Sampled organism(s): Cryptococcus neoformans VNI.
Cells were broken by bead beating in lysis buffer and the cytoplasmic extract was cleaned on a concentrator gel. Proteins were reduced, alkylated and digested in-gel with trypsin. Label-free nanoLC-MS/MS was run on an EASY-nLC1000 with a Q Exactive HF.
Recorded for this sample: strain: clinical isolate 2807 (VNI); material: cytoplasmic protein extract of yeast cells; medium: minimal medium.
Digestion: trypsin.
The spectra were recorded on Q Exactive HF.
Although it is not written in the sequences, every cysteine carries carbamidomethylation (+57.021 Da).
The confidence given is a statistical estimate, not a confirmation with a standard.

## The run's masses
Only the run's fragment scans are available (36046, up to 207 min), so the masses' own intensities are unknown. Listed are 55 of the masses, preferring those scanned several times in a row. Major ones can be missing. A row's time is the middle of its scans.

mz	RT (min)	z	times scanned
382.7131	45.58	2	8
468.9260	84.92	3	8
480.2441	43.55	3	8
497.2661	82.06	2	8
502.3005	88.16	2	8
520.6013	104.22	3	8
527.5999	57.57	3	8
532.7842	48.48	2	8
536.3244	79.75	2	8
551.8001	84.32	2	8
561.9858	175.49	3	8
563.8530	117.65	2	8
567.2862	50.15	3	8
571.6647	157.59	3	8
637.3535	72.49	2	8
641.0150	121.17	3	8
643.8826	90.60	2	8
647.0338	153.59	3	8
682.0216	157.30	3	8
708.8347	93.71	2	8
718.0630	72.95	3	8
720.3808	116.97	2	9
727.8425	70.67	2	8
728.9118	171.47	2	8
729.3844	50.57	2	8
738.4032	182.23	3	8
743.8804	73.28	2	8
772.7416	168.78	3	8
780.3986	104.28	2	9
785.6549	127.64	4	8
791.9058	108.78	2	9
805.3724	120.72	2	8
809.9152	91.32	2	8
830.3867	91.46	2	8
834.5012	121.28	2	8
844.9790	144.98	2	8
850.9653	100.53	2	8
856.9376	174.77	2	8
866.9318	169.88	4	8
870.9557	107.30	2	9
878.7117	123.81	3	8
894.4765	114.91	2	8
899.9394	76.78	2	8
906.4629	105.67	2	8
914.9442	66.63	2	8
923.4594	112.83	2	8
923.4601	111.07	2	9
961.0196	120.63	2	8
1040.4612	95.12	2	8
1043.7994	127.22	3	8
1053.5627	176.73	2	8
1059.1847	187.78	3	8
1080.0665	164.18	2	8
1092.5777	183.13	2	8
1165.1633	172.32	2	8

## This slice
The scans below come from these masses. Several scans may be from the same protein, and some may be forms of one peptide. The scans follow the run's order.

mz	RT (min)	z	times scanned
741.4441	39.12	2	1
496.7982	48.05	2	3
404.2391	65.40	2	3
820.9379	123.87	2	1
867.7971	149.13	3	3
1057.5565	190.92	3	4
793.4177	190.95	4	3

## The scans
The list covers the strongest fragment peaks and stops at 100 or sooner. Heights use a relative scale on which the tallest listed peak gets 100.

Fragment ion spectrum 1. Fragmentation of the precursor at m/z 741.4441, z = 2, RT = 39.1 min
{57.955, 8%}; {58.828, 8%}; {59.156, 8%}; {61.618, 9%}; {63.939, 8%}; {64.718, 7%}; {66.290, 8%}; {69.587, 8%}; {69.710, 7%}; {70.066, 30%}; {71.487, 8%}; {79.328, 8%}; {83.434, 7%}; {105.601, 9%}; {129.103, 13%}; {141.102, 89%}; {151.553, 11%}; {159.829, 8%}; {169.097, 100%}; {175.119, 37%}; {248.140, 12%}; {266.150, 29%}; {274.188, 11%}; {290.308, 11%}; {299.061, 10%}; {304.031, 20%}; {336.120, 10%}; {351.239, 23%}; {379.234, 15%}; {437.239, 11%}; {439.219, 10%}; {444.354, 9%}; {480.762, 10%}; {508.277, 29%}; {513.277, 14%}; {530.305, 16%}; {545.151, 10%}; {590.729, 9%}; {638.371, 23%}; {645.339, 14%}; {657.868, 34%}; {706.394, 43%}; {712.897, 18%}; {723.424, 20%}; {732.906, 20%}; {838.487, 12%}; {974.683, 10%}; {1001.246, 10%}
Assignments: nothing assigned
Leading candidate: no peptide assigned
Part of the spectrum fits: APPIEHSIHQVVR [z=2] - 169.097: b(2) | 175.119: y(1) | 266.150: b(3) | 274.188: y(2) | 379.234: b(4) | 508.277: b(5) | 638.371: y(5) | 645.339: b(6) | 838.487: y(7)

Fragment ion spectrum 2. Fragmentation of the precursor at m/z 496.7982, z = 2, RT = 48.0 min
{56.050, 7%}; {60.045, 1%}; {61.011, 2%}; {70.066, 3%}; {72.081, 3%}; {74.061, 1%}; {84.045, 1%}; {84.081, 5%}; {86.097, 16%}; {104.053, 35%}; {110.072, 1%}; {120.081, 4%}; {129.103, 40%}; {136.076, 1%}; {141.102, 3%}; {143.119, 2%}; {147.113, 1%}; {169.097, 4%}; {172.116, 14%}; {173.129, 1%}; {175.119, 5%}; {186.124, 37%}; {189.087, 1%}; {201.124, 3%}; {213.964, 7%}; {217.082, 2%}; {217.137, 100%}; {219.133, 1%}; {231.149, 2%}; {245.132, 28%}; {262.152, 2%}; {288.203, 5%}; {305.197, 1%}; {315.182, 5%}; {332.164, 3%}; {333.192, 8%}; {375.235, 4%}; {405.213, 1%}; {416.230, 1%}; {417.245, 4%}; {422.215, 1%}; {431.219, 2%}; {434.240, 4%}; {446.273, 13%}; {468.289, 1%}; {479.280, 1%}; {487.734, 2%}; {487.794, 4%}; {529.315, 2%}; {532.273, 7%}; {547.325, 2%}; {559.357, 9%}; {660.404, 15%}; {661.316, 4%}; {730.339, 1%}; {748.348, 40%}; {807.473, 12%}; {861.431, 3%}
Assignments: 60.045: Imm-S | 74.061: Imm-T | 84.081: Imm-K-NH3 | 86.097: Imm-L/I | 120.081: Imm-F | 169.097: b(2)-NH3 | 175.119: y(1) | 186.124: b(2) | 262.152: y(2) | 305.197: a(3) | 315.182: b(3)-H2O | 333.192: b(3) | 375.235: y(3) | 416.230: b(4)-H2O | 434.240: b(4) | 446.273: y(4) | 468.289: y(8)²⁺ | 487.794: precursor-H2O²⁺ | 529.315: b(5)-H2O | 547.325: b(5) | 559.357: y(5) | 660.404: y(6) | 807.473: y(7)
Leading candidate: GKFTIALSR
P(correct): 99%
Could also be: n/a
Protein: 6-phosphogluconolactonase (CNAG_01216, J9VKE5)
Likely interfering peptide: MLSEDELR [z=2] - 245.132: b(2) | 288.203: y(2) | 332.164: b(3) | 417.245: y(3) | 532.273: y(4) | 661.316: y(5) | 748.348: y(6) | 861.431: y(7)

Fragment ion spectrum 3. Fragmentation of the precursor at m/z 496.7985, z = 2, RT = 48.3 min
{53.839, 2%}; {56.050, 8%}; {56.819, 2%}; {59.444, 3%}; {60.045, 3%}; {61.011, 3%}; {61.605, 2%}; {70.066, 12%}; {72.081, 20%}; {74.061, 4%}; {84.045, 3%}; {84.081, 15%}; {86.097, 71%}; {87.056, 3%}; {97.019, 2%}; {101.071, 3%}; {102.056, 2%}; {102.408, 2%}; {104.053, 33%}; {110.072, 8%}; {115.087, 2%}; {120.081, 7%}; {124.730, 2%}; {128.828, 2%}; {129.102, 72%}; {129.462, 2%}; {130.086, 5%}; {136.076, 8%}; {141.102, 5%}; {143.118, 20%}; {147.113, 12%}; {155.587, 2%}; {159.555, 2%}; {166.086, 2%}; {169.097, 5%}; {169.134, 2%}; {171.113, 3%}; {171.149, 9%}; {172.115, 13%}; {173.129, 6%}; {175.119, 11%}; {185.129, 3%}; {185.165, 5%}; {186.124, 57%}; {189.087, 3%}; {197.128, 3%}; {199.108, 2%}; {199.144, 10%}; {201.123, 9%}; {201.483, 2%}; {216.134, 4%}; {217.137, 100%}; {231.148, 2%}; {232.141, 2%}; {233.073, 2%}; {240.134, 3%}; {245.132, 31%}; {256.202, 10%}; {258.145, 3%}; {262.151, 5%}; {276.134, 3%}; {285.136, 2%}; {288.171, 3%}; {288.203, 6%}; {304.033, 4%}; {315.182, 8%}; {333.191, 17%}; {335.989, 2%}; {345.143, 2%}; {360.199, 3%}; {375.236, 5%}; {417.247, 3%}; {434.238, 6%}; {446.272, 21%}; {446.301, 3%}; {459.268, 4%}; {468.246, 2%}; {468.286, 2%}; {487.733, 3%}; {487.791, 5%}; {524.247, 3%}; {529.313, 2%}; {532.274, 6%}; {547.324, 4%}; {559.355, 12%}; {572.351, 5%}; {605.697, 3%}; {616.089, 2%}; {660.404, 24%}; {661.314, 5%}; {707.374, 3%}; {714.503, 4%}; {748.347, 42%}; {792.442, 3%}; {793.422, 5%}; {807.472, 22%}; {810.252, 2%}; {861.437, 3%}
The same precursor as scan 2 and at about the same time. Shared peaks include that scan's y(1), y(2), y(3), y(4), y(5), y(6), y(7) and y(8)²⁺.
Assignments: 60.045: Imm-S | 74.061: Imm-T | 84.081: Imm-K-NH3 | 86.097: Imm-L/I | 120.081: Imm-F | 169.097: b(2)-NH3 | 175.119: y(1) | 186.124: b(2) | 262.151: y(2) | 315.182: b(3)-H2O | 333.191: b(3) | 375.236: y(3) | 434.238: b(4) | 446.272: y(4) | 468.286: y(8)²⁺ | 487.791: precursor-H2O²⁺ | 529.313: b(5)-H2O | 547.324: b(5) | 559.355: y(5) | 660.404: y(6) | 807.472: y(7)
Leading candidate: GKFTIALSR
P(correct): 99%
Could also be: n/a
Protein: 6-phosphogluconolactonase (CNAG_01216, J9VKE5)
Likely interfering peptide: MLSEDELR [z=2] - 245.132: b(2) | 288.203: y(2) | 417.247: y(3) | 532.274: y(4) | 661.314: y(5) | 748.347: y(6) | 861.437: y(7)

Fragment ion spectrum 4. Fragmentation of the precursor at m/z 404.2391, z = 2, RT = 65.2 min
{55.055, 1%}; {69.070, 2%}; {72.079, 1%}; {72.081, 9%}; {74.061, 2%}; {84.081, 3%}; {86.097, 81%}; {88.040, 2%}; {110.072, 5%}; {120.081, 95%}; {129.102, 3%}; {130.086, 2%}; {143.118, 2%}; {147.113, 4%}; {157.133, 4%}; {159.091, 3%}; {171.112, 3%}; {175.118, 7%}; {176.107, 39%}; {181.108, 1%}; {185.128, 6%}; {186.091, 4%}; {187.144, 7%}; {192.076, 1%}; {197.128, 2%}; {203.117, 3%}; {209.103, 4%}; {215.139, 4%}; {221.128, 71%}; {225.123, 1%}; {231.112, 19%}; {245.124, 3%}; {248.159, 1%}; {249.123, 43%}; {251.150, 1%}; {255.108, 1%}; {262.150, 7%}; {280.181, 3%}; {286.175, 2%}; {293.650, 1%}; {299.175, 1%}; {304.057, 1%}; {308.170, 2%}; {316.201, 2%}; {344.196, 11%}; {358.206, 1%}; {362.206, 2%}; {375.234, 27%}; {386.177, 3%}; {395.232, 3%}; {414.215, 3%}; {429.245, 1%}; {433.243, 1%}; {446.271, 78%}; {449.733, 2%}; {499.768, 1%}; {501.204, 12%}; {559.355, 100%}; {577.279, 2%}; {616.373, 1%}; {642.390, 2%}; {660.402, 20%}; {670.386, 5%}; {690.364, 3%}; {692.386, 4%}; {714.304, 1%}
Compared with scan 2, the neutral mass is about 185.12 Da lighter. Recurring here: that scan's y(1), y(2), y(3), y(4), y(5) and y(6). Shifted by that mass: scan 2's b(4) to 249.123 (b(2) here), b(5) to 362.206 (b(3) here).
Assignments: 74.061: Imm-T | 86.097: Imm-L/I | 120.081: Imm-F | 157.133: int IA-CO | 175.118: y(1) | 185.128: int IA | 187.144: int TI-CO | 197.128: int TI-H2O | 215.139: int TI | 221.128: a(2) | 231.112: b(2)-H2O | 245.124: y(2)-NH3 | 249.123: b(2) | 262.150: y(2) | 280.181: y(5)²⁺ | 286.175: int TIA | 344.196: b(3)-H2O | 358.206: y(3)-NH3 | 362.206: b(3) | 375.234: y(3) | 395.232: precursor-H2O²⁺ | 429.245: y(4)-NH3 | 433.243: b(4) | 446.271: y(4) | 559.355: y(5) | 642.390: y(6)-H2O | 660.402: y(6)
Leading candidate: FTIALSR
P(correct): 99%
Could also be: n/a
Protein: 6-phosphogluconolactonase (CNAG_01216, J9VKE5)
Likely interfering peptide: DRNDLVAHLEEATK [z=4] - 147.113: y(1) | 248.159: y(2) | 386.177: b(3) | 501.204: b(4) | 577.279: y(5) | 690.364: y(6)

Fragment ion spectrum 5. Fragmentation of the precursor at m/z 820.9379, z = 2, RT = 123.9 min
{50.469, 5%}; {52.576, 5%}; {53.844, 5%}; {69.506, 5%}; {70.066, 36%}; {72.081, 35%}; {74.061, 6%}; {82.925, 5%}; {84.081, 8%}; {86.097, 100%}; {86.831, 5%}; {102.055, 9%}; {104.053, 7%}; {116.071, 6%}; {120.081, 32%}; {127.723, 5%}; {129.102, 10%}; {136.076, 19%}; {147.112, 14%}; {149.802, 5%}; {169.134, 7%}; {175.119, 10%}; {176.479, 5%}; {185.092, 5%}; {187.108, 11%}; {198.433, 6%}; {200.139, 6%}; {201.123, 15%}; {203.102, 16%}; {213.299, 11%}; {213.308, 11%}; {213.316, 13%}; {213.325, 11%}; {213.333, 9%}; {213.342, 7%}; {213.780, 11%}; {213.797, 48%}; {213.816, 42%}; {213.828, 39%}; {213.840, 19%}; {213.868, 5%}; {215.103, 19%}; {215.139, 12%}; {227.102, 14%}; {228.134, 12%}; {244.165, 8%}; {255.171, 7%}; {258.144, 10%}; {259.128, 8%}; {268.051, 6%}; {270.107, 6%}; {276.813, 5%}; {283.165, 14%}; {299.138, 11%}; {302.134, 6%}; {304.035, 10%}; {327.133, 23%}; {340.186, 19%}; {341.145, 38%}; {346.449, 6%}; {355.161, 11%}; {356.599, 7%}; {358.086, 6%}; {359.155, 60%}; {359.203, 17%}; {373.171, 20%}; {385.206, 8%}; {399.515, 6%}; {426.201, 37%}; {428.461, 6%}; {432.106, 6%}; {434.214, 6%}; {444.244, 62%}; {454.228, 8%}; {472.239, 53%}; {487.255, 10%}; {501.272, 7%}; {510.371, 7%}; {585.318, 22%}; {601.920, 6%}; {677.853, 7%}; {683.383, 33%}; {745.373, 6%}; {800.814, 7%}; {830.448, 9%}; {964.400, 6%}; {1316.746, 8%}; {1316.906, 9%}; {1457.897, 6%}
Assignments: 70.066: Imm-P | 72.081: Imm-V | 86.097: Imm-L/I | 102.055: Imm-E | 120.081: Imm-F | 175.119: y(1) | 187.108: a(2) | 215.103: b(2) | 258.144: int SGL | 302.134: b(3) | 340.186: int LPE | 341.145: b(4)-H2O | 359.155: b(4) | 359.203: y(3) | 444.244: a(5) | 454.228: b(5)-H2O | 472.239: b(5) | 487.255: int PEIF | 585.318: y(10)²⁺ | 683.383: y(6) | 830.448: y(7)
Leading candidate: DVSGLPEIFPINPSR
P(correct): 99%
Could also be: n/a
Protein: Uncharacterized protein (CNAG_05599, J9VX45)

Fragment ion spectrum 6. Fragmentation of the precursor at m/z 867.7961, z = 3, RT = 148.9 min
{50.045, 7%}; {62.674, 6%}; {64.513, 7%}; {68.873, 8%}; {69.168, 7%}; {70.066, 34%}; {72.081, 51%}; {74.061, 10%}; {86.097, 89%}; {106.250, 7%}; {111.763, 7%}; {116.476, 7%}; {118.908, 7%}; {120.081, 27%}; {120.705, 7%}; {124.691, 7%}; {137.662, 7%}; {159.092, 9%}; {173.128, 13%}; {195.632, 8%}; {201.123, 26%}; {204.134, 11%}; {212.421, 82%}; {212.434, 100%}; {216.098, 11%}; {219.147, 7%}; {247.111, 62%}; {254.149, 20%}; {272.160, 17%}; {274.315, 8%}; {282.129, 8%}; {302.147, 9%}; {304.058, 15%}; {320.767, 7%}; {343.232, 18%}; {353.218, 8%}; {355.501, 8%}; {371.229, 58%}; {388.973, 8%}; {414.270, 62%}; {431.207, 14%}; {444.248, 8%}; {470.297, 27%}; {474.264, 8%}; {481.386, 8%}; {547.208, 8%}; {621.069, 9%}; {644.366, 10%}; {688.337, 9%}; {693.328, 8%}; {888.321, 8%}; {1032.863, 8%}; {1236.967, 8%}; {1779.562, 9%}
Assignments: 70.066: Imm-P | 72.081: Imm-V | 74.061: y(1)²⁺ | 86.097: Imm-L/I | 120.081: Imm-F | 159.092: Imm-W | 173.128: a(2) | 201.123: b(2) | 204.134: y(2) | 216.098: int NT | 254.149: b(3)-H2O | 272.160: b(3) | 343.232: a(4) | 353.218: b(4)-H2O | 371.229: b(4) | 414.270: y(4) | 431.207: int PFW | 470.297: b(5) | 688.337: y(13)²⁺
Leading candidate: VTAVVPFWLVNTPDSDITTMPLGK
P(correct): 90%
Could also be: n/a
Protein: Autophagy-related protein 27 (CNAG_04406, J9VRN9)

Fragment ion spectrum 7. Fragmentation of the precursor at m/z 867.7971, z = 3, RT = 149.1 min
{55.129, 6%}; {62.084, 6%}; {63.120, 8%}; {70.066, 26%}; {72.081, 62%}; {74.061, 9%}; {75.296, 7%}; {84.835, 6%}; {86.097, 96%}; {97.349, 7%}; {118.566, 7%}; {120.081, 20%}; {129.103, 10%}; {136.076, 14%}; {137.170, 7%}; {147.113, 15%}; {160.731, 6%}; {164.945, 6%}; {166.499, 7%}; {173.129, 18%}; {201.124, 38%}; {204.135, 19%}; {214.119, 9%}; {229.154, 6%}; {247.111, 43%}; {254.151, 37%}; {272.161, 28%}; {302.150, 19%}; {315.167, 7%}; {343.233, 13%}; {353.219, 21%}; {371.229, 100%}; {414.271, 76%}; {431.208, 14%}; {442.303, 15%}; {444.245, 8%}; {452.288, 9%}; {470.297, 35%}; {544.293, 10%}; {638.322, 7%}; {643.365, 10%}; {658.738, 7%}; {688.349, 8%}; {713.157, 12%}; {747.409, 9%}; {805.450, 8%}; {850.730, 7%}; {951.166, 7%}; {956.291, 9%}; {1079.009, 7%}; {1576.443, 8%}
Same precursor as scan 6 and at about the same time. Shared peaks include scan 6's b(2), b(3), b(4), b(5), y(1)²⁺, y(2), y(4) and y(13)²⁺.
Assignments: 70.066: Imm-P | 72.081: Imm-V | 74.061: y(1)²⁺ | 86.097: Imm-L/I | 120.081: Imm-F | 129.103: y(1)-H2O | 147.113: y(1) | 173.129: a(2) | 201.124: b(2) | 204.135: y(2) | 214.119: int VN | 254.151: b(3)-H2O | 272.161: b(3) | 315.167: y(6)-NH3²⁺ | 343.233: a(4) | 353.219: b(4)-H2O | 371.229: b(4) | 414.271: y(4) | 431.208: int PFW | 442.303: a(5) | 452.288: b(5)-H2O | 470.297: b(5) | 544.293: int PFWL | 643.365: int PFWLV | 688.349: y(13)²⁺ | 747.409: y(7)
Leading candidate: VTAVVPFWLVNTPDSDITTMPLGK
P(correct): 90%
Could also be: n/a
Protein: Autophagy-related protein 27 (CNAG_04406, J9VRN9)

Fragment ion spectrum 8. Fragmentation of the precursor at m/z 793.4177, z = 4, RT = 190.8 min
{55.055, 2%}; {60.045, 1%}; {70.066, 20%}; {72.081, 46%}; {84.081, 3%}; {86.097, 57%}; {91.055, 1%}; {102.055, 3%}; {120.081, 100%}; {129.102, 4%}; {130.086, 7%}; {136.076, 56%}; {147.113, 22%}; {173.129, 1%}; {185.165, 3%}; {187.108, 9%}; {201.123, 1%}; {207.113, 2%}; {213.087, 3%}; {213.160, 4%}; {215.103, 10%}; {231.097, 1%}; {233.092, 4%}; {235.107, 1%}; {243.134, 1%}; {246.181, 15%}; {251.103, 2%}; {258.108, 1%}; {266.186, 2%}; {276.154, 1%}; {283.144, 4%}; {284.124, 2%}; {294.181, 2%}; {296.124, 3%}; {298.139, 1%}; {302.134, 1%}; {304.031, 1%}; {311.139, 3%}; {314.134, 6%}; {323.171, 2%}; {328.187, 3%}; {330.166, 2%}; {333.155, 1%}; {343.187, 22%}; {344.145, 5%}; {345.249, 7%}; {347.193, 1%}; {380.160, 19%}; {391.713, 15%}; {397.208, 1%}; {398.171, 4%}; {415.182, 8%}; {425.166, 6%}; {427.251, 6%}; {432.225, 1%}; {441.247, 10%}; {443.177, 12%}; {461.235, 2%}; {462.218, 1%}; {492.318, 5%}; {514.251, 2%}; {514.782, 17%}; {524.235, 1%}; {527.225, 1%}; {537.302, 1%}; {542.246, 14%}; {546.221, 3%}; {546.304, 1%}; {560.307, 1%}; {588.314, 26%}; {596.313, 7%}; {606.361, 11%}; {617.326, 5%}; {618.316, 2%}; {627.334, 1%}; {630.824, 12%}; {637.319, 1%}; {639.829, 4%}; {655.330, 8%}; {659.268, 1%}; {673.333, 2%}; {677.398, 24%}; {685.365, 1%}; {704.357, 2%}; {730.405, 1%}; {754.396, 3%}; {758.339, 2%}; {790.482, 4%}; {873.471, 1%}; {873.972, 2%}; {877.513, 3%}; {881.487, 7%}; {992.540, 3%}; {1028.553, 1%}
Assignments: 60.045: Imm-S | 70.066: Imm-P | 72.081: Imm-V | 84.081: Imm-K-NH3 | 86.097: Imm-L/I | 102.055: Imm-E | 120.081: Imm-F | 129.102: y(1)-H2O | 130.086: y(1)-NH3 | 136.076: Imm-Y | 147.113: y(1) | 173.129: y(3)²⁺ | 185.165: int VL-CO | 201.123: int SL | 207.113: int SF-CO | 213.087: int PD | 213.160: int VL | 231.097: int TE | 233.092: int YS-H2O | 235.107: int SF | 246.181: y(2) | 251.103: int YS | 283.144: int FY-CO | 284.124: int VDS-H2O | 294.181: int PPV | 296.124: int PDT-H2O | 302.134: int VDS | 311.139: int FY | 314.134: int PDT | 323.171: b(3) | 328.187: int LVD | 330.166: int TEV | 333.155: int ANF | 345.249: y(3) | 380.160: int FYS-H2O | 398.171: int FYS | 432.225: int ANFV | 441.247: int PPVF | 443.177: int PDTE | 492.318: y(4) | 537.302: y(10)-H2O²⁺ | 542.246: int PDTEV | 546.304: y(10)²⁺ | 588.314: b(6) | 606.361: y(5) | 655.330: int PDTEVL | 677.398: y(6) | 685.365: b(7) | 790.482: y(7) | 873.471: y(16)²⁺ | 873.972: y(16)²⁺ 13C | 877.513: y(8) | 881.487: b(9) | 992.540: y(9) | 1028.553: b(10)
Leading candidate: PPQPPAPPVFYSFPDTEVLVDSLANFVVK
P(correct): 99%
Could also be: n/a
Protein: 6-phosphogluconolactonase (CNAG_01216, J9VKE5)
Likely interfering peptide: DVEAMGDFLLEQLTSLGVNAEK [z=3] - 215.103: b(2) | 276.154: y(2) | 344.145: b(3) | 347.193: y(3) | 415.182: b(4) | 461.235: y(4) | 546.221: b(5) | 560.307: y(5) | 617.326: y(6) | 730.405: y(7)

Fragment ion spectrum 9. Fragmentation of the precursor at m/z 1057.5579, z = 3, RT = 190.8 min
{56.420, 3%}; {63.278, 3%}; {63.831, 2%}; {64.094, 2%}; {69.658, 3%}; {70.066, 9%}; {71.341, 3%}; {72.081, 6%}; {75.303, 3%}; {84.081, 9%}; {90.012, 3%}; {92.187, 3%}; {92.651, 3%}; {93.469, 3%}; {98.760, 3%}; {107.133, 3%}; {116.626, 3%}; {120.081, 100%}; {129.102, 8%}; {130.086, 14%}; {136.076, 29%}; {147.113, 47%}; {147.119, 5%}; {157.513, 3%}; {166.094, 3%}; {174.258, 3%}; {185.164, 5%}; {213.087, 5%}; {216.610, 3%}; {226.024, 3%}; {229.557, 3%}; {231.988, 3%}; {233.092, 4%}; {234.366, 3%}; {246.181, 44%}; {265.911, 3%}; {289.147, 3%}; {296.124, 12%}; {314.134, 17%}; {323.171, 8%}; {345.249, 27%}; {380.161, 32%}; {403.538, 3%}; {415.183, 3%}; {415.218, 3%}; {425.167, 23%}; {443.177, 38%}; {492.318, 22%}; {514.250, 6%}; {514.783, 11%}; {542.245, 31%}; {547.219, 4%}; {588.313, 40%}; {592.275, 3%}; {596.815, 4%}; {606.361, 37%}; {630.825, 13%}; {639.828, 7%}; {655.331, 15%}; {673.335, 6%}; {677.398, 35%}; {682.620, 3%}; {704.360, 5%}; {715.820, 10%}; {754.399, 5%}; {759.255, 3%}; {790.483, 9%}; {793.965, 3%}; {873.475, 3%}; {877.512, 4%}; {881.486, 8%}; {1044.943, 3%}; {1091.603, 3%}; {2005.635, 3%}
The same neutral mass as scan 8, at another charge and at about the same time. Recurring here: scan 8's y(2), y(3), y(4), y(5), y(6), y(7), y(8) and y(16)²⁺.
Assignments: 70.066: Imm-P | 72.081: Imm-V | 84.081: Imm-K-NH3 | 120.081: Imm-F | 129.102: y(1)-H2O | 130.086: y(1)-NH3 | 136.076: Imm-Y | 147.113: y(1) | 213.087: int PD | 246.181: y(2) | 296.124: int PDT-H2O | 314.134: int PDT | 323.171: b(3) | 345.249: y(3) | 415.218: int LVDS | 443.177: int PDTE | 492.318: y(4) | 542.245: int PDTEV | 588.313: b(6) | 606.361: y(5) | 655.331: int PDTEVL | 677.398: y(6) | 790.483: y(7) | 873.475: y(16)²⁺ | 877.512: y(8) | 881.486: b(9) | 1091.603: y(10)
Leading candidate: PPQPPAPPVFYSFPDTEVLVDSLANFVVK
P(correct): 90%
Could also be: n/a
Protein: 6-phosphogluconolactonase (CNAG_01216, J9VKE5)

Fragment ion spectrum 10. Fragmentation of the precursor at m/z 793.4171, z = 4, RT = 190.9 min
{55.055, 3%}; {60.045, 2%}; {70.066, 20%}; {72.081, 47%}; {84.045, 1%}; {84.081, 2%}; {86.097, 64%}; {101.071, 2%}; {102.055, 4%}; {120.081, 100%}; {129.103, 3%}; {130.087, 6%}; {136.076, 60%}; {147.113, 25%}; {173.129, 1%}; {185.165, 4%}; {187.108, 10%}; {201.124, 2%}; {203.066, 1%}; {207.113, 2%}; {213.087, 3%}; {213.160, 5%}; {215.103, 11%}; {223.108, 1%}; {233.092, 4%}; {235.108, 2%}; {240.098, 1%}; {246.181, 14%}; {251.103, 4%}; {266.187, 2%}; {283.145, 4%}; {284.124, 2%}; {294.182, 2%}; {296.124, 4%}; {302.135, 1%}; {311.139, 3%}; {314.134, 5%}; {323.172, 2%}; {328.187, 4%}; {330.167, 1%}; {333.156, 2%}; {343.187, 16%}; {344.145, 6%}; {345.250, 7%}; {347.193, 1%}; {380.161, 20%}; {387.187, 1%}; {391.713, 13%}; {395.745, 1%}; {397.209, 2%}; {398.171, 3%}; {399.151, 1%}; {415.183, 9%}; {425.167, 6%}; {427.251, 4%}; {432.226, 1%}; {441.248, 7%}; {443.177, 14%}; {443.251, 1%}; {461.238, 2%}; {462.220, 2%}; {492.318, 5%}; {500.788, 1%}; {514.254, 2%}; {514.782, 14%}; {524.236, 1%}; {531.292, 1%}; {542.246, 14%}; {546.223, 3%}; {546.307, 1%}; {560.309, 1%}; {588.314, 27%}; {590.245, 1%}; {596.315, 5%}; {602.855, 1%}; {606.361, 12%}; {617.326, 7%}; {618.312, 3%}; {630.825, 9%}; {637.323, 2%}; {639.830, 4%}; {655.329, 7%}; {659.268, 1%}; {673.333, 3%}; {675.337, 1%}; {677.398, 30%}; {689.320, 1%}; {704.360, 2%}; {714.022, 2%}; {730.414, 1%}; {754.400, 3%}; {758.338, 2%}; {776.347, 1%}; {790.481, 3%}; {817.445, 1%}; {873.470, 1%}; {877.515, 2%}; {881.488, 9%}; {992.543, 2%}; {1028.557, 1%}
The same precursor as scan 8 and at about the same time. Recurring here: scan 8's y(4), y(5), y(6), y(7), y(8), y(9), y(10)²⁺ and y(16)²⁺.
Assignments: 60.045: Imm-S | 70.066: Imm-P | 72.081: Imm-V | 84.045: Imm-E-H2O | 84.081: Imm-K-NH3 | 86.097: Imm-L/I | 101.071: Imm-Q | 102.055: Imm-E | 120.081: Imm-F | 129.103: y(1)-H2O | 130.087: y(1)-NH3 | 136.076: Imm-Y | 147.113: y(1) | 173.129: y(3)²⁺ | 185.165: int VL-CO | 201.124: int SL | 203.066: int DS | 207.113: int SF-CO | 213.087: int PD | 213.160: int VL | 223.108: int YS-CO | 233.092: int YS-H2O | 235.108: int SF | 246.181: y(2) | 251.103: int YS | 283.145: int FY-CO | 284.124: int VDS-H2O | 294.182: int PPV | 296.124: int PDT-H2O | 302.135: int VDS | 311.139: int FY | 314.134: int PDT | 323.172: b(3) | 328.187: int LVD | 330.167: int TEV | 333.156: int ANF | 345.250: y(3) | 380.161: int FYS-H2O | 387.187: int DSLA | 395.745: y(7)²⁺ | 398.171: int FYS | 432.226: int ANFV | 441.248: int PPVF | 443.177: int PDTE | 443.251: int TEVL | 492.318: y(4) | 542.246: int PDTEV | 546.307: y(10)²⁺ | 588.314: b(6) | 602.855: y(11)²⁺ | 606.361: y(5) | 655.329: int PDTEVL | 677.398: y(6) | 790.481: y(7) | 873.470: y(16)²⁺ | 877.515: y(8) | 881.488: b(9) | 992.543: y(9) | 1028.557: b(10)
Leading candidate: PPQPPAPPVFYSFPDTEVLVDSLANFVVK
P(correct): 99%
Could also be: n/a
Protein: 6-phosphogluconolactonase (CNAG_01216, J9VKE5)
Likely interfering peptide: DVEAMGDFLLEQLTSLGVNAEK [z=3] - 215.103: b(2) | 344.145: b(3) | 347.193: y(3) | 415.183: b(4) | 461.238: y(4) | 546.223: b(5) | 617.326: y(6) | 730.414: y(7) | 817.445: y(8)

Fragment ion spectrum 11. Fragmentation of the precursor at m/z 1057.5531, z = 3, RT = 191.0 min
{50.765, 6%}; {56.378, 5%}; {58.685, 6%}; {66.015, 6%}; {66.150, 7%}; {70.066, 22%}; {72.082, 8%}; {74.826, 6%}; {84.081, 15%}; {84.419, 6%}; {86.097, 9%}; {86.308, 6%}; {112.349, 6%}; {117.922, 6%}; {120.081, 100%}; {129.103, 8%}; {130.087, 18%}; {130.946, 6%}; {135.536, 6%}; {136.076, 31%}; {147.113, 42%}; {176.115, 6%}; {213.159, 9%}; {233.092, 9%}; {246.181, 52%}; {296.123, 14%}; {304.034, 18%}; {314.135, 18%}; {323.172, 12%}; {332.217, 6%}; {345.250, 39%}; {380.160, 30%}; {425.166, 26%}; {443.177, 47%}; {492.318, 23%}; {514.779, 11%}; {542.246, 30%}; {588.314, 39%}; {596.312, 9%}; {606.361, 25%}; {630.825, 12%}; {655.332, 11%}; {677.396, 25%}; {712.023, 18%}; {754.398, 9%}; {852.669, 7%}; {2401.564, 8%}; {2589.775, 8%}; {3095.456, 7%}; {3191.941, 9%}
The same neutral mass as scan 10, at another charge and at about the same time. Shared peaks include that scan's b(3), b(6), y(1), y(2), y(3), y(4), y(5) and y(6).
Assignments: 70.066: Imm-P | 72.082: Imm-V | 84.081: Imm-K-NH3 | 86.097: Imm-L/I | 120.081: Imm-F | 129.103: y(1)-H2O | 130.087: y(1)-NH3 | 136.076: Imm-Y | 147.113: y(1) | 213.159: int VL | 246.181: y(2) | 296.123: int PDT-H2O | 314.135: int PDT | 323.172: b(3) | 345.250: y(3) | 443.177: int PDTE | 492.318: y(4) | 542.246: int PDTEV | 588.314: b(6) | 606.361: y(5) | 655.332: int PDTEVL | 677.396: y(6)
Leading candidate: PPQPPAPPVFYSFPDTEVLVDSLANFVVK
P(correct): 90%
Could also be: n/a
Protein: 6-phosphogluconolactonase (CNAG_01216, J9VKE5)

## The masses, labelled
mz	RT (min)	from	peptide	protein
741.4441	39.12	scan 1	not assigned	-
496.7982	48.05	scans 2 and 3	GKFTIALSR	6-phosphogluconolactonase (J9VKE5)
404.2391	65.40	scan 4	FTIALSR	6-phosphogluconolactonase (J9VKE5)
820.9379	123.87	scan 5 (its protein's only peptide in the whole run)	DVSGLPEIFPINPSR	Uncharacterized protein (J9VX45) (rests on one peptide)
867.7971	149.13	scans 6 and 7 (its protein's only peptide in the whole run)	VTAVVPFWLVNTPDSDITTMPLGK	Autophagy-related protein 27 (J9VRN9) (rests on one peptide)
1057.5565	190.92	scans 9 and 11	PPQPPAPPVFYSFPDTEVLVDSLANFVVK	6-phosphogluconolactonase (J9VKE5)
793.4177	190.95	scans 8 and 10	PPQPPAPPVFYSFPDTEVLVDSLANFVVK	6-phosphogluconolactonase (J9VKE5)

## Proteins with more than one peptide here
- Scans 2, 3, 4, 8, 9, 10 and 11: 3 peptides of 6-phosphogluconolactonase (CNAG_01216, J9VKE5). These scans cover residues 2-30 and 40-48 of its 294 residues.